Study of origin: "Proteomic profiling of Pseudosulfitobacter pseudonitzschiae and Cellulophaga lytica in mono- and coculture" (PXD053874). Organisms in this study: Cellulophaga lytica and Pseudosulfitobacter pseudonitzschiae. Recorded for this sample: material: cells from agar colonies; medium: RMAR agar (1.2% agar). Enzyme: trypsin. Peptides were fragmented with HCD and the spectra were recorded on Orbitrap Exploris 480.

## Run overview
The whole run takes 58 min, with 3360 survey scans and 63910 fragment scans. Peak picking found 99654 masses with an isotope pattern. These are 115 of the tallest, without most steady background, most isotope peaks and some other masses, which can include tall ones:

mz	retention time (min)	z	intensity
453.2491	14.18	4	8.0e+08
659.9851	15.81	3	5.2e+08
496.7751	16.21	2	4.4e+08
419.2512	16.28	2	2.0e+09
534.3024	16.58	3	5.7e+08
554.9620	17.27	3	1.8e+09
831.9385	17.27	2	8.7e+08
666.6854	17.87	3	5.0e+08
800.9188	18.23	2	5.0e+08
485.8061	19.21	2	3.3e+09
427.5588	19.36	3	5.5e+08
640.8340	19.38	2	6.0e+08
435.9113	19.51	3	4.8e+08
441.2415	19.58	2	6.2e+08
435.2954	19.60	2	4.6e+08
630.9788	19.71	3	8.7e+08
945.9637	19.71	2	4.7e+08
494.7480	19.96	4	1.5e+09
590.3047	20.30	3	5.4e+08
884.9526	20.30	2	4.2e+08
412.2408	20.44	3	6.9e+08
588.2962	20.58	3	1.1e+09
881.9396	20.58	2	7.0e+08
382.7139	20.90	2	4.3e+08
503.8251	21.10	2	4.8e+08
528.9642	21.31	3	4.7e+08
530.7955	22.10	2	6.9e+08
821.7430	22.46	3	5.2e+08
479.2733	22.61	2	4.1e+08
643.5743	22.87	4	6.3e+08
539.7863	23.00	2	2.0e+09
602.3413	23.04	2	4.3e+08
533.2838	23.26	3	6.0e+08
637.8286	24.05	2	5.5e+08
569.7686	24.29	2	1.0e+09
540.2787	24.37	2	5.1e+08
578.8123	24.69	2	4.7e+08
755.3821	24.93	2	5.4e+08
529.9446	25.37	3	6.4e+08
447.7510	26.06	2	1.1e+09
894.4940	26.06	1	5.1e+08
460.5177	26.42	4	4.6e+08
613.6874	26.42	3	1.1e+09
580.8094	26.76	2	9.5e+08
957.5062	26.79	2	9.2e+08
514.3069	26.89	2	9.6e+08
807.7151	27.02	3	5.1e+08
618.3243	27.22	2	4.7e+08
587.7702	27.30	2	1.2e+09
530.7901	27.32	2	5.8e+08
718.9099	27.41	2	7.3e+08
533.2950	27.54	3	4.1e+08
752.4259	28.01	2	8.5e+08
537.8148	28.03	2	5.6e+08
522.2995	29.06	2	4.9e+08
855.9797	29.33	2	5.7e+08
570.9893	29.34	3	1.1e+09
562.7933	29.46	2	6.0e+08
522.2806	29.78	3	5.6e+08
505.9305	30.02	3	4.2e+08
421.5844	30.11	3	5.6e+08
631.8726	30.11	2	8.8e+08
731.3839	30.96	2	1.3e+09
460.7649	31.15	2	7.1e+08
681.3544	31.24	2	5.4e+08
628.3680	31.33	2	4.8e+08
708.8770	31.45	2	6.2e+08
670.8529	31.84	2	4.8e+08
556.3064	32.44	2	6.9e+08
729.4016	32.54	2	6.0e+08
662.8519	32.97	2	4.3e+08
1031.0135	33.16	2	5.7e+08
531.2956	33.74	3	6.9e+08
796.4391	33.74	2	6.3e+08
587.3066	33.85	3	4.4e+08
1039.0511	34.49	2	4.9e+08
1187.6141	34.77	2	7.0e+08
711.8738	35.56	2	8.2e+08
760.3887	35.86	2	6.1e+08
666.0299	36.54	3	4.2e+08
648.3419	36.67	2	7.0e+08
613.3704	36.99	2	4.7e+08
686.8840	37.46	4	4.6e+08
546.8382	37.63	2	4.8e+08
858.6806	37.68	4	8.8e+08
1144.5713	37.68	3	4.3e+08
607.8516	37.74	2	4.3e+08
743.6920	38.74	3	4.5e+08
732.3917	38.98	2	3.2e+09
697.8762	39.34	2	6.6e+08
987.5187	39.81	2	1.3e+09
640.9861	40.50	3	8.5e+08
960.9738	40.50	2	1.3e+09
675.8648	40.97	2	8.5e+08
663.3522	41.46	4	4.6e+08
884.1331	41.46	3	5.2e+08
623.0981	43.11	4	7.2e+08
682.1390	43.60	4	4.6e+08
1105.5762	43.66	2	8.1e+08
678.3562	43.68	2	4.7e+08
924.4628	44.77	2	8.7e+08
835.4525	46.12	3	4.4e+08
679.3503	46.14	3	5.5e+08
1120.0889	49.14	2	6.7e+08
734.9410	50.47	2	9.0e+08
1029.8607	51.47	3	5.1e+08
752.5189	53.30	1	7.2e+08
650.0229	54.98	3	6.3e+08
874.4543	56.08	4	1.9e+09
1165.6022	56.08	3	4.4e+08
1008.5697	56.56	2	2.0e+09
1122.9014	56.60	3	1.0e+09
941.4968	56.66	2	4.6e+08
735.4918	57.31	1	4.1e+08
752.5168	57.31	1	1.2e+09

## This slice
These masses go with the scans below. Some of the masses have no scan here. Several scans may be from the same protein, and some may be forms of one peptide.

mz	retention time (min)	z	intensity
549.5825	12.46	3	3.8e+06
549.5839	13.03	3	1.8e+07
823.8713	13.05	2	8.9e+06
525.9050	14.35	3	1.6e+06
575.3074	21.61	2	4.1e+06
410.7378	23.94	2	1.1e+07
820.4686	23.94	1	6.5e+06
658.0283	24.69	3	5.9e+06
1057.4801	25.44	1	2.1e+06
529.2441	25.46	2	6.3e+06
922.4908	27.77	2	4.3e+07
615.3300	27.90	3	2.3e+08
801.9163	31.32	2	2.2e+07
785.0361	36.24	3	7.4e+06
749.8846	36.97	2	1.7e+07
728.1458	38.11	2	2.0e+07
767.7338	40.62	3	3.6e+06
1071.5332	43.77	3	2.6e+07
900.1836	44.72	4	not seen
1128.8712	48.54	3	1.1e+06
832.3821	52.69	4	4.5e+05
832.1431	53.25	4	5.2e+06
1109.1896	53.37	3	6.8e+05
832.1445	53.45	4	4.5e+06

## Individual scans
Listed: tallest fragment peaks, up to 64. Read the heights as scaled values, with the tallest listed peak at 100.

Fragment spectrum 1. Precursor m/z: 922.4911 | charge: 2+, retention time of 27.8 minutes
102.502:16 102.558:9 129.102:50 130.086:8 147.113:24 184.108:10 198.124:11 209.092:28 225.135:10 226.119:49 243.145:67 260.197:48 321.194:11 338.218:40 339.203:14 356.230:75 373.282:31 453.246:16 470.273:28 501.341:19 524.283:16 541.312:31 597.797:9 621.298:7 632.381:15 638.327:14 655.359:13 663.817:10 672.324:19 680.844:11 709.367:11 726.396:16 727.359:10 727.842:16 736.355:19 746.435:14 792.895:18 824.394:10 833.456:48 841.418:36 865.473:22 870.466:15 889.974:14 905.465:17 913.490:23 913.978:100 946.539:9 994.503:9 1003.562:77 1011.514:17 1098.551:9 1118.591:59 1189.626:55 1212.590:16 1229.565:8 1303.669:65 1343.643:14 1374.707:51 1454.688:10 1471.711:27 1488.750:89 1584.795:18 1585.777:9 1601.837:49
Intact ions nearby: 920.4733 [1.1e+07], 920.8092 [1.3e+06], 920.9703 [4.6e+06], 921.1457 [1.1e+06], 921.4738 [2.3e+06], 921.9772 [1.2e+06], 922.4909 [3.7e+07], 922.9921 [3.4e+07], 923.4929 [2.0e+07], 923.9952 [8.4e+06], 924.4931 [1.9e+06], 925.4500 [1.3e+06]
Identified fragments: {"prec-17^2+": 913.978, "y(14)": 1488.750, "y(9)": 1003.562, "b(3)": 356.230, "b(2)": 243.145, "y(12)": 1303.669, "y(10)": 1118.591, "y(11)": 1189.626, "y(13)": 1374.707, "y(1)-18": 129.102, "b(2)-17": 226.119, "y(15)": 1601.837, "y(7)": 833.456, "y(2)": 260.197, "b(3)-18": 338.218, "b(8)": 841.418, "b(5)": 541.312, "y(3)": 373.282, "b(4)": 470.273, "b(14)": 1471.711, "y(1)": 147.113, "prec-18^2+": 913.490, "y(16)^2+": 865.473, "b(14)^2+": 736.355, "y(4)": 501.341, "b(13)^2+": 672.324, "b(15)^2+": 792.895, "b(15)": 1584.795, "b(10)": 1011.514, "b(5)-17": 524.283, "b(12)": 1212.590, "b(7)": 726.396, "b(14)-17^2+": 727.842, "b(4)-17": 453.246, "y(5)": 632.381, "b(13)": 1343.643, "b(3)-17": 339.203, "b(6)-17": 638.327, "b(6)": 655.359, "b(7)-17": 709.367, "b(2)-18": 225.135, "b(8)-17": 824.394, "b(10)-17": 994.503, "b(11)": 1098.551, "y(8)": 946.539, "b(12)-18^2+": 597.797, "y(1)-17": 130.086}
Leading candidate: NKLNANADGLSNMQILK (confidence 99%)

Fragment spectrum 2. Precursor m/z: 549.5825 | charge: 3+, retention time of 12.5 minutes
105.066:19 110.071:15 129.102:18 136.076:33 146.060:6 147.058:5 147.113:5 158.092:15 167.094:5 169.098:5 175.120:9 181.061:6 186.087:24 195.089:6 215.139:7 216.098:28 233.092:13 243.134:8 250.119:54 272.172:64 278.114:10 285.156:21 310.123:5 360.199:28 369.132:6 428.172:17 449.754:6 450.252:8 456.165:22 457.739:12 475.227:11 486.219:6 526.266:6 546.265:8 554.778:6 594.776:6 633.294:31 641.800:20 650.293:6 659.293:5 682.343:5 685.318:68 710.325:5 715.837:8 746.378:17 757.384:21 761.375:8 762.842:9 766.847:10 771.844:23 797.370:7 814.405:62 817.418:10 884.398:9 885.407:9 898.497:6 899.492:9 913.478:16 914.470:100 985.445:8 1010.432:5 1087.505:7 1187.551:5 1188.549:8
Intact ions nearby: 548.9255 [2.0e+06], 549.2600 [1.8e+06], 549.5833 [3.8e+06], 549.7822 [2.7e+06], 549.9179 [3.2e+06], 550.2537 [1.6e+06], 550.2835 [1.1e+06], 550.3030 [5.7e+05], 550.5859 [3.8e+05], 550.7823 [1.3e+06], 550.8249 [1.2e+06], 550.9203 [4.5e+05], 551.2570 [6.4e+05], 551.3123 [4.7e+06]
Identified fragments: {"y(9)": 914.470, "y(13)^2+": 685.318, "a(2)": 250.119, "imm(Y)": 136.076, "y(6)": 633.294, "y(3)": 360.199, "int(GQ)": 186.087, "int(SC[+71.0371]GH)": 456.165, "y(12)^2+": 641.800, "y(7)": 746.378, "y(1)-17": 158.092, "imm(H)": 110.071, "y(9)^2+": 457.739, "y(4)": 475.227, "y(8)": 817.418, "y(14)^2+": 766.847, "b(2)": 278.114, "y(1)": 175.120, "y(5)": 546.265, "int(C[+71.0371]GH)": 369.132, "y(11)^2+": 554.778, "y(10)^2+": 526.266, "int(GH)": 195.089, "int(GH-28)": 167.094, "int(PA)": 169.098}
Leading candidate: NYSC[+71.0371]GHPALSADGQR (confidence 90%)
Probably mixed in: SQIETTTSDYDKEK, 3+, precursor 548.93. Ions: y(1) 147.113, b(2) 216.098, y(5) 682.343, y(6) 797.370, y(7) 884.398, y(8) 985.445, y(10) 1187.551

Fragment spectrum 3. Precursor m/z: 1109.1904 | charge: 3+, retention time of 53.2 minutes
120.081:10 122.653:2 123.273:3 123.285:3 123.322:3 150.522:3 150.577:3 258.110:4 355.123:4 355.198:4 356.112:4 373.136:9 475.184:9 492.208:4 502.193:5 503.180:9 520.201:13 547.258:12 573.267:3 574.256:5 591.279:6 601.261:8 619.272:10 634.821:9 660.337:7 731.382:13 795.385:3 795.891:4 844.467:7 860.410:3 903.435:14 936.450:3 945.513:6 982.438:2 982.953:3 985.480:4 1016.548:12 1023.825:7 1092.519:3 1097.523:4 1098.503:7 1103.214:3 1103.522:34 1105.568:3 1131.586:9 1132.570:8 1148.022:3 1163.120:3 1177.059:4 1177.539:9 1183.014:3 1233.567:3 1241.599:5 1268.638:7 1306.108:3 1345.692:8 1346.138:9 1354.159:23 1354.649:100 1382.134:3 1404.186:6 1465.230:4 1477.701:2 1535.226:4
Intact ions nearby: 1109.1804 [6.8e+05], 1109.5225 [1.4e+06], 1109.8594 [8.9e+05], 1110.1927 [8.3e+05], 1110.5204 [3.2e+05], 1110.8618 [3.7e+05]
Identified fragments: {"y(20)^2+": 1103.522, "y(24)^2+": 1354.159, "b(4)": 520.201, "y(7)": 731.382, "y(5)": 547.258, "y(10)": 1016.548, "b(5)": 619.272, "imm(F)": 120.081, "b(3)": 373.136, "y(11)": 1131.586, "y(12)^2+": 634.821, "b(4)-17": 503.180, "b(5)-18": 601.261, "y(6)": 660.337, "y(12)": 1268.638, "y(8)": 844.467, "y(9)": 945.513, "a(5)": 591.279, "b(4)-18": 502.193, "b(2)": 258.110, "y(21)^2+": 1177.059, "y(15)^2+ isotope": 795.891, "b(3)-17": 356.112, "a(4)": 492.208, "b(3)-18": 355.123, "int(PEK)": 355.198, "y(15)^2+": 795.385, "y(18)^2+": 982.438}
Leading candidate: QEDFVPEKFLENMESSFHDATIAISNNGR (confidence 99%)

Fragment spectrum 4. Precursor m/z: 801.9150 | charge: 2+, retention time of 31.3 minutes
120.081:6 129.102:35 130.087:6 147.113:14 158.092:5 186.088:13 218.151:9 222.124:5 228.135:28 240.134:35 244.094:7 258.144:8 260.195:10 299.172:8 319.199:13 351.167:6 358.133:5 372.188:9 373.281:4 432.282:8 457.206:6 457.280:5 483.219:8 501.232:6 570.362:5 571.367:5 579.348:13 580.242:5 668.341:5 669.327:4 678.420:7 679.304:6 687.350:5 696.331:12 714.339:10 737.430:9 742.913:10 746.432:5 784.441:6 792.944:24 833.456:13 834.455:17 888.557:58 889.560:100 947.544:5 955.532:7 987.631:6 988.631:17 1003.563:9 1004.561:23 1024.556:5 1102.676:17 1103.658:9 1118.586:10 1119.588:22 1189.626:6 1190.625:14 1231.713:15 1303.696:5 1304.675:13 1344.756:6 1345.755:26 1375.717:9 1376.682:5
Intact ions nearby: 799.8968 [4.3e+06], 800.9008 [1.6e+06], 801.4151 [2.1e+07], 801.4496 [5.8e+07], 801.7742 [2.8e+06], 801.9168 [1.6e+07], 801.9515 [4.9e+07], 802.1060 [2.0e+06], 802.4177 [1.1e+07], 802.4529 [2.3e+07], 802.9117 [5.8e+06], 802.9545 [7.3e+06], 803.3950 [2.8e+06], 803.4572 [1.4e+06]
Identified fragments: {"y(1)-18": 129.102, "b(2)": 228.135, "y(9)": 1004.561, "y(10)": 1119.588, "y(7)": 834.455, "y(1)": 147.113, "y(11)": 1190.625, "y(12)": 1304.675, "y(2)": 260.195, "y(13)": 1375.717, "b(3)": 299.172, "y(1)-17": 130.087, "y(8)": 947.544, "y(3)": 373.281}
Leading candidate: LNANADGLSN[Deamidated]MQILK (confidence 40%); else LNANADGLSNMQ[Deamidated]ILK (confidence 15%); else LNAN[Deamidated]ADGLSNMQILK (confidence 10%)

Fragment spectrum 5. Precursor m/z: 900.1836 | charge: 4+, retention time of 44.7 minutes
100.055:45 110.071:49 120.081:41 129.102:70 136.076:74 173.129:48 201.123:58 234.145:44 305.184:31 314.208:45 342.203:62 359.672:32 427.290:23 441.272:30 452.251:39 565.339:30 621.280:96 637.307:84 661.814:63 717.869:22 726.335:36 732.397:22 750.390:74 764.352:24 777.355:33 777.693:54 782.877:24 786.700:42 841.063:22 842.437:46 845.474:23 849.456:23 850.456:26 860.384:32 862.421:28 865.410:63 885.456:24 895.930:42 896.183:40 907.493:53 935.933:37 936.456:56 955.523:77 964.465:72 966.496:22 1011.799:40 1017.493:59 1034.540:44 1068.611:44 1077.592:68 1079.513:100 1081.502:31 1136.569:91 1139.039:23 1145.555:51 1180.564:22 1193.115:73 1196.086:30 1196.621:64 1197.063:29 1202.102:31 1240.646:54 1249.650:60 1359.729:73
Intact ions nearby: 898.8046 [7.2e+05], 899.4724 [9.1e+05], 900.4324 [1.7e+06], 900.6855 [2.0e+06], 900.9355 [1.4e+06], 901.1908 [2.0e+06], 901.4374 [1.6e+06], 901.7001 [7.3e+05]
Identified fragments: {"b(9)": 1079.513, "b(5)": 621.280, "imm(Y)": 136.076, "y(13)-18": 1359.729, "b(8)": 964.465, "y(1)-18": 129.102, "y(11)": 1077.592, "b(11)^2+": 661.814, "b(7)": 865.410, "y(19)^2+": 1017.493, "y(12)": 1240.646, "y(9)": 907.493, "imm(H)": 110.071, "y(2)": 234.145, "prec-17^4+": 895.930, "b(20)^3+": 786.700, "imm(F)": 120.081, "prec-17^4+ isotope": 896.183, "b(27)^3+": 1011.799, "y(4)": 452.251, "b(12)^2+": 726.335, "b(6)^2+": 359.672, "y(3)": 305.184, "y(5)": 565.339, "y(17)^2+": 862.421, "y(8)": 850.456, "b(13)^2+": 782.877, "y(14)^2+": 717.869}
Leading candidate: GREMFPFVDKDELYFSSDGHYGLGGLDIFASK (confidence 99%)
Probably mixed in: LDLVYQILDVQAANPK, 2+, precursor 900.49. Ions: b(3) 342.203, b(4) 441.272, b(6) 732.397, y(8) 842.437, b(7) 845.474, y(9) 955.523, y(10) 1068.611

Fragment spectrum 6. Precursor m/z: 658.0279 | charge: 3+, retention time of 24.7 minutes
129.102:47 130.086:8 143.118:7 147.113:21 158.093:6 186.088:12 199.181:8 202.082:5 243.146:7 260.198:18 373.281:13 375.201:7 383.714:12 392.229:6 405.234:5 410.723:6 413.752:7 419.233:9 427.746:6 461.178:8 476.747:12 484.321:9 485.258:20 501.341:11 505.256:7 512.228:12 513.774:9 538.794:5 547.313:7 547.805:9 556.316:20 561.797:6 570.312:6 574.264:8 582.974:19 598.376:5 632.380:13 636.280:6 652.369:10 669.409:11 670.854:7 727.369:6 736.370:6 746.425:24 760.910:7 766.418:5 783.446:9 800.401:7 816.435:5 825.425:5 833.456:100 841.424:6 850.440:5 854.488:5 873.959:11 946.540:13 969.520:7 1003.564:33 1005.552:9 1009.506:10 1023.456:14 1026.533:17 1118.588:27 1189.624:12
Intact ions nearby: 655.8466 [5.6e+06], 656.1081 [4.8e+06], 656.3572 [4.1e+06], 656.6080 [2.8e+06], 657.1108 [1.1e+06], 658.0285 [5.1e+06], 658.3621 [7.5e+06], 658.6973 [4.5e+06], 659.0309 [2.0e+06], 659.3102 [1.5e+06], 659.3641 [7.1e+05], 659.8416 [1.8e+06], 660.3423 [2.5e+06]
Compared with scan 1, the neutral mass is about 128.09 Da heavier. The peaks in common include scan 1's y(3), y(4), y(5), y(7), y(8), y(9), y(10) and y(11). Moved by the same mass: that scan's b(3) to 484.321 (b(4) here), b(4) to 598.376 (b(5) here), b(5) to 669.409 (b(6) here), b(6) to 783.446 (b(7) here), b(7) to 854.488 (b(8) here).
Identified fragments: {"y(7)": 833.456, "y(1)-18": 129.102, "y(9)": 1003.564, "y(10)": 1118.588, "y(6)": 746.425, "y(1)": 147.113, "b(9)^2+": 485.258, "y(2)": 260.198, "b(10)": 1026.533, "y(5)": 632.380, "y(8)": 946.540, "y(3)": 373.281, "b(9)-17^2+": 476.747, "b(7)-17^2+": 383.714, "y(11)": 1189.624, "int(NA)": 186.088, "y(4)": 501.341, "b(6)": 669.409, "b(10)-17": 1009.506, "b(4)": 484.321, "b(8)-17^2+": 419.233, "b(10)^2+": 513.774, "b(7)": 783.446, "y(1)-17": 130.086, "b(13)^2+": 670.854, "b(10)-17^2+": 505.256, "b(15)^2+": 800.401, "b(9)": 969.520, "b(2)": 243.146, "b(8)^2+": 427.746, "b(11)^2+": 570.312, "int(NA-28)": 158.093, "b(7)^2+": 392.229, "b(14)-18^2+": 727.369, "b(11)-17^2+": 561.797, "b(14)^2+": 736.370, "b(5)": 598.376, "y(7)-17": 816.435, "b(8)": 854.488, "int(SN)": 202.082, "b(7)-17": 766.418}
Leading candidate: KNKLNANADGLSNMQILK (confidence 99%)

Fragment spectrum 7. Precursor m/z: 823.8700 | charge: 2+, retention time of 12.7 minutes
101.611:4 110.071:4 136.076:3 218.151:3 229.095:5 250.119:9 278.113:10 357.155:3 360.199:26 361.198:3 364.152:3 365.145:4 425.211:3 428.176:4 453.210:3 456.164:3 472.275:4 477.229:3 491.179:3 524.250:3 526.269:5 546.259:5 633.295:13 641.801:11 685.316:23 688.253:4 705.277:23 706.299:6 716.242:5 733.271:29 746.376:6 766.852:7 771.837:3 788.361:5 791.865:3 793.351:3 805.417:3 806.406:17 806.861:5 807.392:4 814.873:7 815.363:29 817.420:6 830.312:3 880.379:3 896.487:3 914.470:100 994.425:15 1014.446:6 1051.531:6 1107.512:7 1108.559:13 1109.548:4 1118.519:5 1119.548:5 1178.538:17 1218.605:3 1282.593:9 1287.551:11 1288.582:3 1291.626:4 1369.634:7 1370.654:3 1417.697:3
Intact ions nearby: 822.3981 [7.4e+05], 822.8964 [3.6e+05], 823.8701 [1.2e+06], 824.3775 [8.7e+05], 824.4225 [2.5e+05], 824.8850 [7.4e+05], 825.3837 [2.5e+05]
The same neutral mass as scan 2, in a different charge state and at about the same time. The peaks in common include that scan's y(6), y(7), y(8), y(9), y(10)^2+, y(12)^2+, y(13)^2+ and y(14)^2+.
Identified fragments: {"y(9)": 914.470, "b(6)": 733.271, "prec-17^2+": 815.363, "y(3)": 360.199, "y(13)^2+": 685.316, "a(6)": 705.277, "y(6)": 633.295, "y(11)": 1108.559, "b(12)": 1287.551, "y(12)^2+": 641.801, "b(2)": 278.113, "y(12)": 1282.593, "a(2)": 250.119, "y(14)^2+": 766.852, "y(13)": 1369.634, "prec-18^2+": 814.873, "y(7)": 746.376, "y(8)": 817.420, "b(9)": 1014.446, "y(10)": 1051.531, "y(10)^2+": 526.269, "y(5)": 546.259, "b(6)-17": 716.242, "imm(H)": 110.071, "b(3)": 365.145, "int(SC[+71.0371]GH)": 456.164, "imm(Y)": 136.076, "b(7)": 830.312}
Leading candidate: NYSC[+71.0371]GHPALSADGQR (confidence 90%)

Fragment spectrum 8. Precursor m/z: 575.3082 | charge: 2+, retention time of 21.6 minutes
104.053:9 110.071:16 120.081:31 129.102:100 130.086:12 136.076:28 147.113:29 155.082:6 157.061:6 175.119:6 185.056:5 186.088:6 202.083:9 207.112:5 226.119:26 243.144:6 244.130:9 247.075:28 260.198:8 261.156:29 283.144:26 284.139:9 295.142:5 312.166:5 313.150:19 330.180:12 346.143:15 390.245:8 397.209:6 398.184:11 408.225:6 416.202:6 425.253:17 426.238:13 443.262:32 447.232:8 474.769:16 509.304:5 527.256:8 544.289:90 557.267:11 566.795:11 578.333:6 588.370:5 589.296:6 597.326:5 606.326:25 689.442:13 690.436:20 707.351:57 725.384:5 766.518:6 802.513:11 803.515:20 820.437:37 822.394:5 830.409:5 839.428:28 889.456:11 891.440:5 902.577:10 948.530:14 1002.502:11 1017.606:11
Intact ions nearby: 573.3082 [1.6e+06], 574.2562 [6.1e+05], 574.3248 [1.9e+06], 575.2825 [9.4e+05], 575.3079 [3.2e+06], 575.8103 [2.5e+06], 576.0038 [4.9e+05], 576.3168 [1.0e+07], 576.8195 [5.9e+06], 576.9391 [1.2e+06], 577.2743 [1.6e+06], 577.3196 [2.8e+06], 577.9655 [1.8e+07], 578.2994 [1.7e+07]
Identified fragments: {"y(1)-18": 129.102, "y(4)": 544.289, "y(5)": 707.351, "y(6)": 820.437, "b(4)": 443.262, "y(2)": 261.156, "y(1)": 147.113, "imm(Y)": 136.076, "b(5)": 606.326, "b(3)-17": 313.150, "b(4)-18": 425.253, "y(7)^2+": 474.769, "y(7)": 948.530, "b(4)-17": 426.238, "b(3)": 330.180, "y(1)-17": 130.086, "int(PWN)": 398.184, "prec-17^2+": 566.795, "b(7)": 889.456, "int(PW)": 284.139, "b(2)": 202.083, "y(2)-17": 244.130, "y(3)": 447.232, "y(4)-17": 527.256, "a(5)": 578.333, "b(5)-17": 589.296, "y(2)-18": 243.144, "b(2)-17": 185.056, "b(3)-18": 312.166}
Leading candidate: SNKLYPWNK (confidence 99%)

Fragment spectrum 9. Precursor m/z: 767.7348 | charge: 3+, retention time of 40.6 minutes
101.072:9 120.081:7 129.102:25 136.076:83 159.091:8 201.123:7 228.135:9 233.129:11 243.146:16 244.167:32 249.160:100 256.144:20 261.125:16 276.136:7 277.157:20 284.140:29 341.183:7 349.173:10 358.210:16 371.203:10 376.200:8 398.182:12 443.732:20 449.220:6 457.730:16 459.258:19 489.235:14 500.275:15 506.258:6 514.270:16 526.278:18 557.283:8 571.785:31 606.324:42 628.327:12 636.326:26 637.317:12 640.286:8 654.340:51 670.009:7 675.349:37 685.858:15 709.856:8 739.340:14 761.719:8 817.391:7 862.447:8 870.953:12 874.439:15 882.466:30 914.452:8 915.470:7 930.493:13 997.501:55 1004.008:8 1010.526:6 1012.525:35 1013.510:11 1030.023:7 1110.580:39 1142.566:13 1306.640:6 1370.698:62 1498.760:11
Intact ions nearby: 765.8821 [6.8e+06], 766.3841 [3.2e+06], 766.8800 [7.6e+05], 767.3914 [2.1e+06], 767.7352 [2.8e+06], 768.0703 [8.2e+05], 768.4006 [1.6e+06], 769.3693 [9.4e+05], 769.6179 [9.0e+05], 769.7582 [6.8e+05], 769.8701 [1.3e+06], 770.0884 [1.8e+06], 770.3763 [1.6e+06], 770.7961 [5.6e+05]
Identified fragments: {"a(2)": 249.160, "imm(Y)": 136.076, "y(11)": 1370.698, "y(8)": 997.501, "int(PWNKQ)": 654.340, "y(5)": 606.324, "y(9)": 1110.580, "y(16)^3+": 675.349, "y(16)^2+": 1012.525, "y(2)": 244.167, "y(7)": 882.466, "int(PW)": 284.140, "y(1)-18": 129.102, "int(PW-28)": 256.144, "b(2)": 277.157, "y(4)": 459.258, "int(PWNK)": 526.278, "int(NK)": 243.146, "int(YP)": 261.125, "y(3)": 358.210, "b(8)^2+": 514.270, "y(11)^2+": 685.858, "int(PYLD)": 489.235, "b(7)": 930.493, "y(10)^2+": 637.317, "y(14)^2+": 870.953, "y(10)-18^2+": 628.327, "int(PWN)": 398.182, "int(YP-28)": 233.129, "y(12)": 1498.760, "int(NKQ)": 371.203, "imm(Q)": 101.072, "prec-17^3+": 761.719, "y(16)-17^2+": 1004.008, "imm(W)": 159.091, "int(WNKQ)": 557.283, "y(14)-17^2+": 862.447, "b(11)^2+": 709.856, "y(3)-17": 341.183, "imm(F)": 120.081, "b(8)-17": 1010.526}
Leading candidate: LYPWNKQPYLDLYFTNPK via the M+1 peak (confidence 99%)

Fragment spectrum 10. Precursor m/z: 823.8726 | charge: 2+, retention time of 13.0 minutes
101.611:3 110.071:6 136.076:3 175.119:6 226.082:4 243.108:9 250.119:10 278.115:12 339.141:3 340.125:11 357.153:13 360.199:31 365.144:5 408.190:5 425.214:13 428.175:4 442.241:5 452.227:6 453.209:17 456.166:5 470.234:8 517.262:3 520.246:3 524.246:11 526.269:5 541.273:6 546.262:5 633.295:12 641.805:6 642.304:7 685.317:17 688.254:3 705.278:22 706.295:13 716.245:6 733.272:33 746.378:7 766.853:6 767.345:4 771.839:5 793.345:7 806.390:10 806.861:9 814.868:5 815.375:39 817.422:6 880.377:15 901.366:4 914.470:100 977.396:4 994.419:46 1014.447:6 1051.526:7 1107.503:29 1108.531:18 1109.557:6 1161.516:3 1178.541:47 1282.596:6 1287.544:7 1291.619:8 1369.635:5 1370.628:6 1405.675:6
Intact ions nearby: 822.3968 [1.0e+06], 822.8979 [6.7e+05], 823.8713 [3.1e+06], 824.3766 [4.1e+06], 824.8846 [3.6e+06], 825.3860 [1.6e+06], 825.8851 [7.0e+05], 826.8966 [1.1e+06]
The same neutral mass as scan 2, in a different charge state. Shared peaks include scan 2's y(6), y(7), y(8), y(9), y(10)^2+, y(12)^2+, y(13)^2+ and y(14)^2+.
Identified fragments: {"y(9)": 914.470, "b(6)": 733.272, "y(3)": 360.199, "a(6)": 705.278, "y(13)^2+": 685.317, "y(6)": 633.295, "b(2)": 278.115, "a(2)": 250.119, "b(12)": 1287.544, "y(10)": 1051.526, "y(7)": 746.378, "y(12)^2+ isotope": 642.304, "y(12)^2+": 641.805, "y(1)": 175.119, "y(12)": 1282.596, "y(14)^2+": 766.853, "y(8)": 817.422, "b(6)-17": 716.245, "b(9)": 1014.447, "imm(H)": 110.071, "y(13) isotope": 1370.628, "y(10)^2+": 526.269, "y(13)": 1369.635, "b(3)": 365.144, "y(5)": 546.262, "int(SC[+71.0371]GH)": 456.166, "prec-18^2+": 814.868, "b(8)": 901.366, "y(10)-18^2+": 517.262, "imm(Y)": 136.076}
Leading candidate: NYSC[+71.0371]GHPALSADGQR (confidence 90%)

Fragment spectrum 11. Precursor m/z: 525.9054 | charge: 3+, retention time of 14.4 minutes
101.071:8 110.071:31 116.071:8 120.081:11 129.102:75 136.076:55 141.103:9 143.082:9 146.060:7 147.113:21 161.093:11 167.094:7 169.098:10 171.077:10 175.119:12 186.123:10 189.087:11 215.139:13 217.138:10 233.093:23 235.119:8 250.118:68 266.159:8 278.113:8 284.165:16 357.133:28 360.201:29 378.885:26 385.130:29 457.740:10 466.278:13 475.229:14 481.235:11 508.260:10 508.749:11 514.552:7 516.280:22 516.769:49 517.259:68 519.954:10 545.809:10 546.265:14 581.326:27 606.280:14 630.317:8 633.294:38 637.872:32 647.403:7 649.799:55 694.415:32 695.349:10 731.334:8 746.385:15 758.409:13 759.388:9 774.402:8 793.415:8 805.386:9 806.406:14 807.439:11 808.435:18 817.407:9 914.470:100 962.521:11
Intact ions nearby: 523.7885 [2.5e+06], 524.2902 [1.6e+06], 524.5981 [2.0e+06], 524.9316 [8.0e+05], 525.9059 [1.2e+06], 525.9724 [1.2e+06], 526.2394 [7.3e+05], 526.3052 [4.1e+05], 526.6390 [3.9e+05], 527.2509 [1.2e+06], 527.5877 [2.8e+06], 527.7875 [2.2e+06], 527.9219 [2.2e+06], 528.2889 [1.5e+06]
Compared with scan 7, this peptide measures about 71.03 Da lighter. The peaks in common include that scan's b(2), y(3), y(5), y(6), y(7), y(8) and y(9). Moved by the same mass, divided by the ion's charge: that scan's y(12)^2+ to 606.280, y(13)^2+ to 649.799, y(14)^2+ to 731.334.
Identified fragments: {"y(9)": 914.470, "a(2)": 250.118, "y(10)-18^2+": 517.259, "imm(Y)": 136.076, "y(13)^2+": 649.799, "y(6)": 633.294, "imm(H)": 110.071, "int(SCGH)": 385.130, "y(3)": 360.201, "y(7)": 746.385, "y(4)": 475.229, "y(5)": 546.265, "y(12)^2+": 606.280, "y(1)": 175.119, "y(9)^2+": 457.740, "int(PA)": 169.098, "int(PA-28)": 141.103, "y(8)": 817.407, "b(2)": 278.113, "int(HP)": 235.119, "y(14)^2+": 731.334, "imm(Q)": 101.071}
Leading candidate: NYSCGHPALSADGQR (confidence 90%)

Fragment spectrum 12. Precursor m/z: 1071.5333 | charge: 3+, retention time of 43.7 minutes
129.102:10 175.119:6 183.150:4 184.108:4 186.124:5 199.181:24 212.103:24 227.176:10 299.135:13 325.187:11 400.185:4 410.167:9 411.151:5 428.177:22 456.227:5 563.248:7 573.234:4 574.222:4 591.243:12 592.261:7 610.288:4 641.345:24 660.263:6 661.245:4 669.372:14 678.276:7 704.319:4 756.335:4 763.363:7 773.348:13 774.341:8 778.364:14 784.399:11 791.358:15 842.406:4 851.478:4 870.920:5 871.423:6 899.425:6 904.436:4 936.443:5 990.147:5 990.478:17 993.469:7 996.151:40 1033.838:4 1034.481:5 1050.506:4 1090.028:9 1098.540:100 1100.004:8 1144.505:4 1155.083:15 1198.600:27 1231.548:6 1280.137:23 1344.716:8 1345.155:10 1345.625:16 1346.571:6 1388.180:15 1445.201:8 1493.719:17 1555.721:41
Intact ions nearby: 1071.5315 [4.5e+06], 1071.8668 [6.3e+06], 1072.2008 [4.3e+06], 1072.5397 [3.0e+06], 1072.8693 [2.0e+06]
Identified fragments: {"y(19)^2+": 1098.540, "y(13)": 1555.721, "y(21)^2+": 1198.600, "int(PN)": 212.103, "int(PLNMGK)": 641.345, "a(2)": 199.181, "y(22)^2+": 1280.137, "int(PNSE)": 428.177, "y(26)^2+": 1493.719, "y(20)^2+": 1155.083, "y(24)^2+": 1388.180, "y(13)^2+": 778.364, "y(5)": 669.372, "int(PNS)": 299.135, "int(PNSEY)": 591.243, "int(LPN)": 325.187, "y(6)": 784.399, "b(2)": 227.176, "y(19)-17^2+": 1090.028, "y(25)^2+": 1445.201, "y(17)^2+": 993.469, "int(PNSEYS)": 678.276, "y(10)": 1231.548, "y(15)^2+ isotope": 871.423, "y(7)": 899.425, "y(1)": 175.119, "y(15)^2+": 870.920, "y(16)^2+": 936.443, "int(GK)": 186.124, "int(PLNM)": 456.227, "int(PN-28)": 184.108, "y(14)^2+": 842.406, "y(9)": 1144.505, "b(8)": 904.436, "y(27)^3+": 1033.838}
Leading candidate: ILPNSEYSLPLNMGKPINSNMDDFSFIR (confidence 99%)

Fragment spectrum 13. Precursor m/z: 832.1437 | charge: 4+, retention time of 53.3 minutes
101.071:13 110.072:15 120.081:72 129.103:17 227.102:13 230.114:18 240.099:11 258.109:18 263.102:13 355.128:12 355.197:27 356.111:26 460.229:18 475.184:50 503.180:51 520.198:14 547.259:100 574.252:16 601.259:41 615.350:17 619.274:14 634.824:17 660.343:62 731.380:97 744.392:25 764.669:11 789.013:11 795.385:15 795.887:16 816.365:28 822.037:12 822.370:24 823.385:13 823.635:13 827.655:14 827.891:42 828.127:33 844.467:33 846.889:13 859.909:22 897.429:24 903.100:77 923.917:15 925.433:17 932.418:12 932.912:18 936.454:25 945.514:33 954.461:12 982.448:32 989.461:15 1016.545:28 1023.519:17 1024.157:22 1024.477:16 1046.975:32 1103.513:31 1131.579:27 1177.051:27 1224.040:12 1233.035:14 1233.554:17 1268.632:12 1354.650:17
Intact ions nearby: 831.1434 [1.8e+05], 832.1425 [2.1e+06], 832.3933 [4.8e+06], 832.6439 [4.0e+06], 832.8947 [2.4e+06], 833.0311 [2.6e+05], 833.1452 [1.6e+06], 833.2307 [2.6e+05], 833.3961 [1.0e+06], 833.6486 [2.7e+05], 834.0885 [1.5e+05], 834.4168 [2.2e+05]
The same neutral mass as scan 3, at another charge and at about the same time. The peaks in common include that scan's y(10), y(11), y(12), y(12)^2+, y(15)^2+, y(18)^2+, y(20)^2+ and y(21)^2+.
Identified fragments: {"y(5)": 547.259, "y(7)": 731.380, "y(24)^3+": 903.100, "imm(F)": 120.081, "y(6)": 660.343, "b(4)-17": 503.180, "prec-17^4+": 827.891, "b(5)-18": 601.259, "y(9)": 945.514, "y(8)": 844.467, "y(19)^2+": 1046.975, "y(18)^2+": 982.448, "y(20)^2+": 1103.513, "y(10)": 1016.545, "y(11)": 1131.579, "int(PEK)": 355.197, "y(21)^2+": 1177.051, "b(3)-17": 356.111, "int(PEKFLE)": 744.392, "y(16)^2+": 859.909, "b(2)": 258.109, "a(2)": 230.114, "y(4)": 460.229, "y(17)^2+": 925.433, "y(12)^2+": 634.824, "int(PEKFL)": 615.350, "y(15)^2+ isotope": 795.887, "y(15)^2+": 795.385, "imm(H)": 110.072, "b(4)": 520.198, "b(5)": 619.274, "b(21)-17^2+": 1233.035, "int(PE)": 227.102, "a(1)": 101.071, "int(DF)": 263.102, "y(12)": 1268.632, "b(3)-18": 355.128, "b(2)-18": 240.099}
Leading candidate: QEDFVPEKFLENMESSFHDATIAISNNGR (confidence 99%)

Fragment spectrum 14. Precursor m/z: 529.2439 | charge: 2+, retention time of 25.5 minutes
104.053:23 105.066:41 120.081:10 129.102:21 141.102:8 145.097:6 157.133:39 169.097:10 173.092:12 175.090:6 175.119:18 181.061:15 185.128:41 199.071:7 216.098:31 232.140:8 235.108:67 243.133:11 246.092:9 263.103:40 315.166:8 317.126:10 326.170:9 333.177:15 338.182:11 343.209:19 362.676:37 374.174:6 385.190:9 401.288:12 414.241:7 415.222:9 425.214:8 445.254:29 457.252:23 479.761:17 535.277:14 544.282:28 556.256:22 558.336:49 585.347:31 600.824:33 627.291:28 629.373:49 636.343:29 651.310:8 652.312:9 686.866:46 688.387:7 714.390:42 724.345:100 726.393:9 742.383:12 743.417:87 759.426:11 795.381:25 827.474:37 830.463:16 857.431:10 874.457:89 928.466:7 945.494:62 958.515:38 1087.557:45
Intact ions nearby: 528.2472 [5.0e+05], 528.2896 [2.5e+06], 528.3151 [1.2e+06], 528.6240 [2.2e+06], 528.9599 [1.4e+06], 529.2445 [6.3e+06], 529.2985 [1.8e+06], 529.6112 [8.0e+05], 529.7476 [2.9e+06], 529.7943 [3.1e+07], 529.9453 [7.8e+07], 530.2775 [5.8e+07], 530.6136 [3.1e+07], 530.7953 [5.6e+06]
Identified fragments: {"y(6)": 724.345, "a(2)": 235.108, "b(2)": 263.103, "y(6)^2+": 362.676, "y(5)": 627.291, "y(7)": 795.381, "imm(M)": 104.053, "y(4)": 556.256, "y(1)": 175.119, "imm(F)": 120.081, "y(3)": 425.214}
Leading candidate: DFAPAMYSR (confidence 99%)

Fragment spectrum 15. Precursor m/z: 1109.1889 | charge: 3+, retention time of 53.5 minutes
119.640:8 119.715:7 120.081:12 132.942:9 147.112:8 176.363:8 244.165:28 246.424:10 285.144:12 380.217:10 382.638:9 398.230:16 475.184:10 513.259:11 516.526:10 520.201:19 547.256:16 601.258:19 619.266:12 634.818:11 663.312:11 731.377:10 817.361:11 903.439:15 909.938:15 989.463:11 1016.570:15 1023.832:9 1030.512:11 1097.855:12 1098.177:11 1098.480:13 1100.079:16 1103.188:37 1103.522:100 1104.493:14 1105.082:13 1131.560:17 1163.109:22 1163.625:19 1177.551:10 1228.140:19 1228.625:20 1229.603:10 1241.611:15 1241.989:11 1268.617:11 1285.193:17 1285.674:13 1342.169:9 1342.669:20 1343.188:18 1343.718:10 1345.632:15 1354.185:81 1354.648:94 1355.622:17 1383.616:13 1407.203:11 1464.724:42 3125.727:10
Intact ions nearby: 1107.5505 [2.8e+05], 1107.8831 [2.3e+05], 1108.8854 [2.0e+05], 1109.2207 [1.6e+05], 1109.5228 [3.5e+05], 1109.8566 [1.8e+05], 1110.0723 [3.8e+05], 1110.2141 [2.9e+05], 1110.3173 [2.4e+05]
The same neutral mass as scan 13, in a different charge state and at about the same time. Recurring here: scan 13's b(4), b(5), y(5), y(7), y(11), y(12), y(12)^2+ and y(20)^2+.
Identified fragments: {"y(20)^2+": 1103.522, "prec-18^3+": 1103.188, "b(5)-18": 601.258, "b(4)": 520.201, "y(11)": 1131.560, "y(5)": 547.256, "b(11)-17": 1345.632, "imm(F)": 120.081, "b(5)": 619.266, "y(12)": 1268.617, "y(12)^2+": 634.818, "y(7)": 731.377}
Leading candidate: QEDFVPEKFLENMESSFHDATIAISNNGR (confidence 90%)

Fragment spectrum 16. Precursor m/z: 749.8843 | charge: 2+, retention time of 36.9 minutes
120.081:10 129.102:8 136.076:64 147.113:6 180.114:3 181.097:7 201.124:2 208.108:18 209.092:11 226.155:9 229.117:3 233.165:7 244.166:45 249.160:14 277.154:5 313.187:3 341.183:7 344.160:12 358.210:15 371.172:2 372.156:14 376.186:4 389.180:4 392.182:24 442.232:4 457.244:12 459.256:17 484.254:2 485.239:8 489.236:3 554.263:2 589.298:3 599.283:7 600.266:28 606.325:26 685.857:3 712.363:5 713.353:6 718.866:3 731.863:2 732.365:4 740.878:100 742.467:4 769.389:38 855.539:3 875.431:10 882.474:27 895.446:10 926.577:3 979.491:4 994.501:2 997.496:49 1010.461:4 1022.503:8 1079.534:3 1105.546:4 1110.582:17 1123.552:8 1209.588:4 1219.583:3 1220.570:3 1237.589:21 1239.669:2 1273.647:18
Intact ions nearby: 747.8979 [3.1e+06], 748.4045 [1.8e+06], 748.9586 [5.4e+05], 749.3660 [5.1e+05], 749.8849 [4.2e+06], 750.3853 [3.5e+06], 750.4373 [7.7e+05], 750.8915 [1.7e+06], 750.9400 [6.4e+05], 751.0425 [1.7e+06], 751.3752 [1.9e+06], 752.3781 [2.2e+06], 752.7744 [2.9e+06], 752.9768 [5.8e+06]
Identified fragments: {"prec-18^2+": 740.878, "imm(Y)": 136.076, "y(8)": 997.496, "y(2)": 244.166, "y(6)": 769.389, "b(5)-17": 600.266, "y(7)": 882.474, "y(5)": 606.325, "int(YLD)": 392.182, "b(10)-18": 1237.589, "y(10)": 1273.647, "b(2)-18": 208.108, "y(4)": 459.256, "y(9)": 1110.582, "y(3)": 358.210, "int(YL-28)": 249.160, "b(3)-17": 372.156, "b(2)-17": 209.092, "imm(F)": 120.081, "b(7)-18": 875.431, "y(2)-18": 226.155, "b(4)-17": 485.239, "y(1)-18": 129.102, "b(9)-18": 1123.552, "b(8)-18": 1022.503, "b(5)-18": 599.283, "y(3)-17": 341.183, "b(6)-17": 713.353, "y(1)": 147.113, "int(YL)": 277.154, "b(6)-18": 712.363, "y(8)-18": 979.491, "y(4)-17": 442.232, "b(3)": 389.180, "int(LD)": 229.117, "y(5)-17": 589.298, "y(11)^2+": 685.857, "int(PYLD)": 489.236, "b(3)-18": 371.172, "b(4)-18": 484.254, "int(LD-28)": 201.124}
Leading candidate: QPYLDLYFTNPK (confidence 99%)

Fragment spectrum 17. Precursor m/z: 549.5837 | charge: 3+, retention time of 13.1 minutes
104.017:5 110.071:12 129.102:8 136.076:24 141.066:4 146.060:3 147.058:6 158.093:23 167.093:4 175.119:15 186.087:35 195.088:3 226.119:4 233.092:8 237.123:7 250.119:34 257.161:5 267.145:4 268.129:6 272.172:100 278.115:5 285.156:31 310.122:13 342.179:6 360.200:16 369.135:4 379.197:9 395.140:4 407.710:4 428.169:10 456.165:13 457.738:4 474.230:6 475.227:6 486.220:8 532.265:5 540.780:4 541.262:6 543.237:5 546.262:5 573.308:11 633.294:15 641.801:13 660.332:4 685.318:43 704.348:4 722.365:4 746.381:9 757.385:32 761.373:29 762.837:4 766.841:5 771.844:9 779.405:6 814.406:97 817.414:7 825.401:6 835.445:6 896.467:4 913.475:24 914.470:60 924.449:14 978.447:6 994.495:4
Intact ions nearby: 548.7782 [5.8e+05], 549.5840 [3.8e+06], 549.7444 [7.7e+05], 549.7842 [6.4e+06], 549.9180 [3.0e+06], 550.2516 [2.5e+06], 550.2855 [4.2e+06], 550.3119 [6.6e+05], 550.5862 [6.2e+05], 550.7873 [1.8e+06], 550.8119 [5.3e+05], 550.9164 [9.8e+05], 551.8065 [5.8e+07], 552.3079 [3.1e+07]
Same neutral mass as scan 10, at another charge and at about the same time. The peaks in common include that scan's y(5), y(6), y(7), y(8), y(9), y(12)^2+, y(13)^2+ and y(14)^2+.
Identified fragments: {"y(9)": 914.470, "y(13)^2+": 685.318, "a(2)": 250.119, "imm(Y)": 136.076, "y(1)-17": 158.093, "y(3)": 360.200, "y(6)": 633.294, "y(1)": 175.119, "int(SC[+71.0371]GH)": 456.165, "y(12)^2+": 641.801, "imm(H)": 110.071, "y(7)": 746.381, "y(8)": 817.414, "y(4)": 475.227, "b(2)": 278.115, "y(14)^2+": 766.841, "y(5)": 546.262, "int(C[+71.0371]GH)": 369.135, "y(9)^2+": 457.738, "y(9)-18": 896.467}
Leading candidate: NYSC[+71.0371]GHPALSADGQR (confidence 90%)
Probably mixed in: NAVGPSVSDPR, 2+, precursor 549.78. Ions: b(2) 186.087, y(2) 272.172, b(3) 285.156, b(4) 342.179, y(4) 474.230, y(6) 660.332, y(7) 757.385, y(8) 814.406, y(9) 913.475, b(10) 924.449

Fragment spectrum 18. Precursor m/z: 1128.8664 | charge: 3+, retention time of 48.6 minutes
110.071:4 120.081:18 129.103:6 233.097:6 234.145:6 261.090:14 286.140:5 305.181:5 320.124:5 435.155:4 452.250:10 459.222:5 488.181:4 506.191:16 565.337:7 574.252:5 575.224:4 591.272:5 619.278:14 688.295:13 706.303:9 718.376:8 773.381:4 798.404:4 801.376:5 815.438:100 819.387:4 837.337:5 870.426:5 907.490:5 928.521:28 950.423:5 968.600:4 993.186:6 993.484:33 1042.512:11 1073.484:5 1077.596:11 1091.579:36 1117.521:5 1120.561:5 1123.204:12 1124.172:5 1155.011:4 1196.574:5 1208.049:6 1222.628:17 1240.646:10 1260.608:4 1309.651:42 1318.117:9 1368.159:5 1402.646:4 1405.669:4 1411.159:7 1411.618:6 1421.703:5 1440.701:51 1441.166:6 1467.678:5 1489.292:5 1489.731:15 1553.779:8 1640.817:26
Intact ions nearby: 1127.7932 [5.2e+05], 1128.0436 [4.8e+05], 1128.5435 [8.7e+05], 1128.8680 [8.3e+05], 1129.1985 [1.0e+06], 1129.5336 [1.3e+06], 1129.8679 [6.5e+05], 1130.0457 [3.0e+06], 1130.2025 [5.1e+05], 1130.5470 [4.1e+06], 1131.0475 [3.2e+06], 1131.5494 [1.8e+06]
Compared with scan 5, this peptide measures about 213.13 Da lighter. The peaks in common include that scan's y(2), y(3), y(4), y(5), y(9), y(11) and y(12).
Identified fragments: {"y(26)^2+": 1440.701, "imm(F)": 120.081, "b(2)": 261.090, "prec-17^3+": 1123.204, "y(11)": 1077.596, "y(12)": 1240.646, "y(4)": 452.250, "y(5)": 565.337, "a(2)": 233.097, "y(2)": 234.145, "y(1)-18": 129.103, "int(GLD)": 286.140, "y(9)": 907.490, "int(PFVD)": 459.222, "y(3)": 305.181, "imm(H)": 110.071}
Leading candidate: EMFPFVDKDELYFSSDGHYGLGGLDIFASK (confidence 90%)

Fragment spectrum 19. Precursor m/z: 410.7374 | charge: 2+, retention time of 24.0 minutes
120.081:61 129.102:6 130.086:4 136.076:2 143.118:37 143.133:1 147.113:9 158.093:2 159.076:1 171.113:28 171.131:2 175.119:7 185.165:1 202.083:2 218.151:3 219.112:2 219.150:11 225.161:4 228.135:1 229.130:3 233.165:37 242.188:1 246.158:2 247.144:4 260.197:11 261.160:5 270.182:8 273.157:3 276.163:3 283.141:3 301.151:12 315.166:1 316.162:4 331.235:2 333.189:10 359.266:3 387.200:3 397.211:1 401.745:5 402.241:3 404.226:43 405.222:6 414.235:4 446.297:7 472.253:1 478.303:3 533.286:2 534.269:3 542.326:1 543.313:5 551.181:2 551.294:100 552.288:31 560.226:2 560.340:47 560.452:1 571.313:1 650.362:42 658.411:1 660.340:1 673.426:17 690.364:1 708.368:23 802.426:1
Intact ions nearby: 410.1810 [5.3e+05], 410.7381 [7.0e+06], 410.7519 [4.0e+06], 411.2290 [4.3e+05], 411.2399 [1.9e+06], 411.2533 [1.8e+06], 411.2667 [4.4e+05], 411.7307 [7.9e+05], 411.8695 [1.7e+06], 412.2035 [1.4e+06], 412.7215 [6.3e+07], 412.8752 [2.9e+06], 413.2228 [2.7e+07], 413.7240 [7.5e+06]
Identified fragments: {"y(5)": 551.294, "imm(F)": 120.081, "y(4)": 404.226, "y(6)": 650.362, "a(2)": 143.118, "b(2)": 171.113, "int(VF-28)": 219.150, "y(3)": 333.189, "b(3)": 270.182, "y(1)": 175.119, "int(VF)": 247.144, "y(3)-17": 316.162, "y(5)-17": 534.269, "y(4)-17": 387.200, "y(2)-17": 229.130, "y(5)-18": 533.286, "int(FA)": 219.112, "y(1)-17": 158.093, "y(2)": 246.158, "a(3)": 242.188, "int(AS)": 159.076}
Leading candidate: GLVFASAR (confidence 99%)

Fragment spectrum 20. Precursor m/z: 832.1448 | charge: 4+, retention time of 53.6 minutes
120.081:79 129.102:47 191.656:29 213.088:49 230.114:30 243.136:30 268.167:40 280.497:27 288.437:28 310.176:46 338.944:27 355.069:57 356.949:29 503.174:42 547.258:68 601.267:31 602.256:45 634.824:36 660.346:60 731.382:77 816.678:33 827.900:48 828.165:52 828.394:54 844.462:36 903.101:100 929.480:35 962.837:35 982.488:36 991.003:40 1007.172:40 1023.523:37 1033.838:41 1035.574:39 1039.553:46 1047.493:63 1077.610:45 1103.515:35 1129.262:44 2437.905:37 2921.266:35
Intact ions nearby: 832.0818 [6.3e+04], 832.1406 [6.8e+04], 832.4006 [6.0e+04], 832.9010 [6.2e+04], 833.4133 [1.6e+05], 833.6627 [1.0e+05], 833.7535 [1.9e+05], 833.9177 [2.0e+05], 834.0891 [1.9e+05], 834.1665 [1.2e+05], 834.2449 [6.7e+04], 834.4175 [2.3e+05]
Same neutral mass as scan 3, at another charge and at about the same time. The peaks in common include scan 3's y(5), y(6), y(7), y(8), y(12)^2+ and y(20)^2+.
Identified fragments: {"y(24)^3+": 903.101, "imm(F)": 120.081, "y(7)": 731.382, "y(5)": 547.258, "y(6)": 660.346, "b(5)-17": 602.256, "b(4)-17": 503.174, "y(8)": 844.462, "y(12)^2+": 634.824, "y(20)^2+": 1103.515, "b(5)-18": 601.267, "a(2)": 230.114}
Leading candidate: QEDFVPEKFLENMESSFHDATIAISNNGR (confidence 90%)

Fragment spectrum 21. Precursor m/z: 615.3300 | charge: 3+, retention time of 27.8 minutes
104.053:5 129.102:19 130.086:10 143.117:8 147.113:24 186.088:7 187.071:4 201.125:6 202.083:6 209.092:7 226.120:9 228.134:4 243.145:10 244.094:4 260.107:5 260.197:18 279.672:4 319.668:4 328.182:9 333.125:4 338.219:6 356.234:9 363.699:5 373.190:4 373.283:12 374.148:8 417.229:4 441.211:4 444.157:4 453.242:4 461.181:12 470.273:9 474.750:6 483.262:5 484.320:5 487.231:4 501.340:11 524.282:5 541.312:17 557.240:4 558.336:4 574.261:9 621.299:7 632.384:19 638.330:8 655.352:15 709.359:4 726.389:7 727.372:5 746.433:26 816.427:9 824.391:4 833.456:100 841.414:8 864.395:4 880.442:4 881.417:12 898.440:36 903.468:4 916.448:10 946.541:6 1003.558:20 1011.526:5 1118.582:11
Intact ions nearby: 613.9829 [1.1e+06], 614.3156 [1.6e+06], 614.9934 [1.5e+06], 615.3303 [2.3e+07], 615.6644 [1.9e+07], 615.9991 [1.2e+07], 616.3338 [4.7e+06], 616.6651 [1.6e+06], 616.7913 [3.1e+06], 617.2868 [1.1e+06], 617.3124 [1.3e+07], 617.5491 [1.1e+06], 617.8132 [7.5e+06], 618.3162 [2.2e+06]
The same neutral mass as scan 1, at another charge and at about the same time. Shared peaks include that scan's y(2), y(3), y(4), y(5), y(7), y(8), y(9) and y(10).
Identified fragments: {"y(7)": 833.456, "b(9)": 898.440, "y(6)": 746.433, "y(1)": 147.113, "y(9)": 1003.558, "y(1)-18": 129.102, "y(5)": 632.384, "y(2)": 260.197, "b(5)": 541.312, "b(6)": 655.352, "int(SNMQ)": 461.181, "b(9)-17": 881.417, "y(3)": 373.283, "y(4)": 501.340, "y(10)": 1118.582, "b(2)": 243.145, "y(1)-17": 130.086, "b(4)": 470.273, "b(6)^2+": 328.182, "b(2)-17": 226.120, "b(3)": 356.234, "y(7)-17": 816.427, "b(8)": 841.414, "b(6)-17": 638.330, "int(NMQ)": 374.148, "int(NA)": 186.088, "b(7)": 726.389, "int(SN)": 202.083, "int(LS)": 201.125, "y(8)": 946.541, "b(3)-18": 338.219, "b(10)": 1011.526, "int(MQ)": 260.107, "b(7)^2+": 363.699, "imm(M)": 104.053, "y(4)-17": 484.320, "b(5)-17": 524.282, "int(LN)": 228.134, "b(6)-17^2+": 319.668, "int(MQI)": 373.190, "b(4)-17": 453.242, "int(AD)": 187.071, "b(8)-17": 824.391, "int(ADG)": 244.094, "int(SNM)": 333.125, "y(7)^2+": 417.229, "b(9)-18": 880.442, "b(9)-17^2+": 441.211, "int(NMQI)": 487.231, "b(7)-17": 709.359}
Leading candidate: NKLNANADGLSNMQILK (confidence 99%)

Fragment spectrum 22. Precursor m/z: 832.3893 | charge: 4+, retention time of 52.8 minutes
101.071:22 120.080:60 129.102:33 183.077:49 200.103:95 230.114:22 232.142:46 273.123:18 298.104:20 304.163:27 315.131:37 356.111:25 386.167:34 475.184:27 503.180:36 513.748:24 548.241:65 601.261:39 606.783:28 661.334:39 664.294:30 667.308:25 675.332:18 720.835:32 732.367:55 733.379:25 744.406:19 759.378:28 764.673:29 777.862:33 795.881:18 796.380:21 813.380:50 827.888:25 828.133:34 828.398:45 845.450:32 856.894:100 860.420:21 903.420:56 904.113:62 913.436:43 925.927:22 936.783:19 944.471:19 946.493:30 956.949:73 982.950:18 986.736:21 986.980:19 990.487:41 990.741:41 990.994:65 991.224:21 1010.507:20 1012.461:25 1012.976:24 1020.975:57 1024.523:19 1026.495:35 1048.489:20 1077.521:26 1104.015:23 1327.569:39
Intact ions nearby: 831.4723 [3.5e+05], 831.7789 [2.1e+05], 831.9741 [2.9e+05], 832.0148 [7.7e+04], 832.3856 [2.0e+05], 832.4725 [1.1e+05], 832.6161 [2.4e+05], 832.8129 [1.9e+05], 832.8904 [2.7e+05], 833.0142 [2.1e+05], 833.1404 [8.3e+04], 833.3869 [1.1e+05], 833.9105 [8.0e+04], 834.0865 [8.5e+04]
Relative to scan 20, this peptide measures about 0.98 Da heavier. Shifted by that mass, divided by the ion's charge: scan 20's y(5) to 548.241, y(6) to 661.334, y(7) to 732.367, y(8) to 845.450, y(20)^2+ to 1104.015.
Identified fragments: {"y(5)": 548.241, "imm(F)": 120.080, "y(24)^3+": 903.420, "y(7)": 732.367, "y(2)": 232.142, "b(5)-18": 601.261, "y(6)": 661.334, "b(4)-17": 503.180, "prec-17^4+": 828.133, "y(8)": 845.450, "y(9)": 946.493, "b(3)-17": 356.111, "prec-18^4+": 827.888, "y(20)^2+": 1104.015, "y(17)^2+": 925.927, "a(1)": 101.071, "a(2)": 230.114, "y(15)^2+ isotope": 796.380, "y(15)^2+": 795.881, "y(18)^2+": 982.950}
Leading candidate: QEDFVPEKFLENMESSFHDATIAISNN[Deamidated]GR (confidence 90%)

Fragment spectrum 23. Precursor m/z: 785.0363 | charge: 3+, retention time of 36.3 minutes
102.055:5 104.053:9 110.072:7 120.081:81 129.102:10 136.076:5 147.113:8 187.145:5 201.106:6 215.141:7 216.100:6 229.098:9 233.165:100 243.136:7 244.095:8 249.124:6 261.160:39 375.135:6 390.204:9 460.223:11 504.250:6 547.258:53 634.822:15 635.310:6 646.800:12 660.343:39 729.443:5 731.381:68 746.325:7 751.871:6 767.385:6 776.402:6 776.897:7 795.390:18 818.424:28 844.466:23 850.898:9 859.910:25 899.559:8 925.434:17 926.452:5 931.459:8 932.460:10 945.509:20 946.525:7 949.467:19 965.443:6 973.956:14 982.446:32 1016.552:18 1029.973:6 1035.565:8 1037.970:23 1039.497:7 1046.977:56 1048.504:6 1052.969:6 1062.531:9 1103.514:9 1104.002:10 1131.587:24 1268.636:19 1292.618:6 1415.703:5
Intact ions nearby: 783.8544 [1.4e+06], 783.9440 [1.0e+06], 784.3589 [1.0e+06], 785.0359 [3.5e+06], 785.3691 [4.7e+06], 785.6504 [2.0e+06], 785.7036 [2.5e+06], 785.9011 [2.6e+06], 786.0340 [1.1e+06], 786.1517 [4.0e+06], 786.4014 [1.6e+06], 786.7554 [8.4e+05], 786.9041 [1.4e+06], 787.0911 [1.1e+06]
Compared with scan 15, the neutral mass is about 972.46 Da lighter. Recurring here: scan 15's y(5), y(7), y(12), y(12)^2+ and y(20)^2+.
Identified fragments: {"a(2)": 233.165, "imm(F)": 120.081, "y(7)": 731.381, "y(19)^2+": 1046.977, "y(5)": 547.258, "b(2)": 261.160, "y(6)": 660.343, "y(18)^2+": 982.446, "y(16)^2+": 859.910, "y(11)": 1131.587, "y(8)": 844.466, "y(19)-18^2+": 1037.970, "y(9)": 945.509, "y(12)": 1268.636, "y(10)": 1016.552, "y(15)^2+": 795.390, "y(17)^2+": 925.434, "y(12)^2+": 634.822, "y(4)": 460.223, "y(20)^2+": 1103.514, "y(16)-18^2+": 850.898, "b(3)": 390.204, "imm(M)": 104.053, "int(EN)": 244.095, "int(LE)": 243.136, "b(6)-18": 746.325, "imm(H)": 110.072, "int(TI)": 215.141, "b(4)": 504.250, "int(ENM)": 375.135, "y(14)^2+": 751.871, "int(EN-28)": 216.100, "b(19)-17^2+": 1052.969, "imm(E)": 102.055, "y(13)": 1415.703, "int(TI-28)": 187.145}
Leading candidate: FLENMESSFHDATIAISNNGR (confidence 99%)

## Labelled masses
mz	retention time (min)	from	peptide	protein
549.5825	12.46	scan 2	NYSC[+71.0371]GHPALSADGQR	OmpA/MotB domain protein (F0RF59)
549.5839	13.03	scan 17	NYSC[+71.0371]GHPALSADGQR	OmpA/MotB domain protein (F0RF59)
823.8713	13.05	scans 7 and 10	NYSC[+71.0371]GHPALSADGQR	OmpA/MotB domain protein (F0RF59)
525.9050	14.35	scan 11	NYSCGHPALSADGQR	OmpA/MotB domain protein (F0RF59)
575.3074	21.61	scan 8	SNKLYPWNK	OmpA/MotB domain protein (F0RF59)
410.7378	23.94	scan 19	GLVFASAR	OmpA/MotB domain protein (F0RF59)
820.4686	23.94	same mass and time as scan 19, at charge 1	GLVFASAR	OmpA/MotB domain protein (F0RF59)
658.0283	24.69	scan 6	KNKLNANADGLSNMQILK	OmpA/MotB domain protein (F0RF59)
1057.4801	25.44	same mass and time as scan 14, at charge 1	DFAPAMYSR	OmpA/MotB domain protein (F0RF59)
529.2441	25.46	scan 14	DFAPAMYSR	OmpA/MotB domain protein (F0RF59)
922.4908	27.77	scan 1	NKLNANADGLSNMQILK	OmpA/MotB domain protein (F0RF59)
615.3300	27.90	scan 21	NKLNANADGLSNMQILK	OmpA/MotB domain protein (F0RF59)
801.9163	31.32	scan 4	LNANADGLSN[Deamidated]MQILK (only a guess)	OmpA/MotB domain protein (F0RF59), if the peptide is right
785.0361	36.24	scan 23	FLENMESSFHDATIAISNNGR	OmpA/MotB domain protein (F0RF59)
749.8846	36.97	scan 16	QPYLDLYFTNPK	OmpA/MotB domain protein (F0RF59)
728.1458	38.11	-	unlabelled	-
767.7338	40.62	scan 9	LYPWNKQPYLDLYFTNPK via the M+1 peak	OmpA/MotB domain protein (F0RF59)
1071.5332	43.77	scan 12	ILPNSEYSLPLNMGKPINSNMDDFSFIR	OmpA/MotB domain protein (F0RF59)
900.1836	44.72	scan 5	GREMFPFVDKDELYFSSDGHYGLGGLDIFASK	OmpA/MotB domain protein (F0RF59)
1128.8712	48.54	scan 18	EMFPFVDKDELYFSSDGHYGLGGLDIFASK	OmpA/MotB domain protein (F0RF59)
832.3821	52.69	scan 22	QEDFVPEKFLENMESSFHDATIAISNN[Deamidated]GR	OmpA/MotB domain protein (F0RF59)
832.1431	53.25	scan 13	QEDFVPEKFLENMESSFHDATIAISNNGR	OmpA/MotB domain protein (F0RF59)
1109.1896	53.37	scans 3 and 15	QEDFVPEKFLENMESSFHDATIAISNNGR	OmpA/MotB domain protein (F0RF59)
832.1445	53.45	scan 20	QEDFVPEKFLENMESSFHDATIAISNNGR	OmpA/MotB domain protein (F0RF59)

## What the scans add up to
- Scans 1, 2, 3, 5, 6, 7, 8, 9, 10, 11, 12, 13, 14, 15, 16, 17, 18, 19, 20, 21, 22 and 23: 13 peptides of OmpA/MotB domain protein (Celly_3258, F0RF59). These scans cover residues 155-171, 176-225, 236-253, 273-287 and 329-388 of its 638 residues. Scan 4 may belong here too.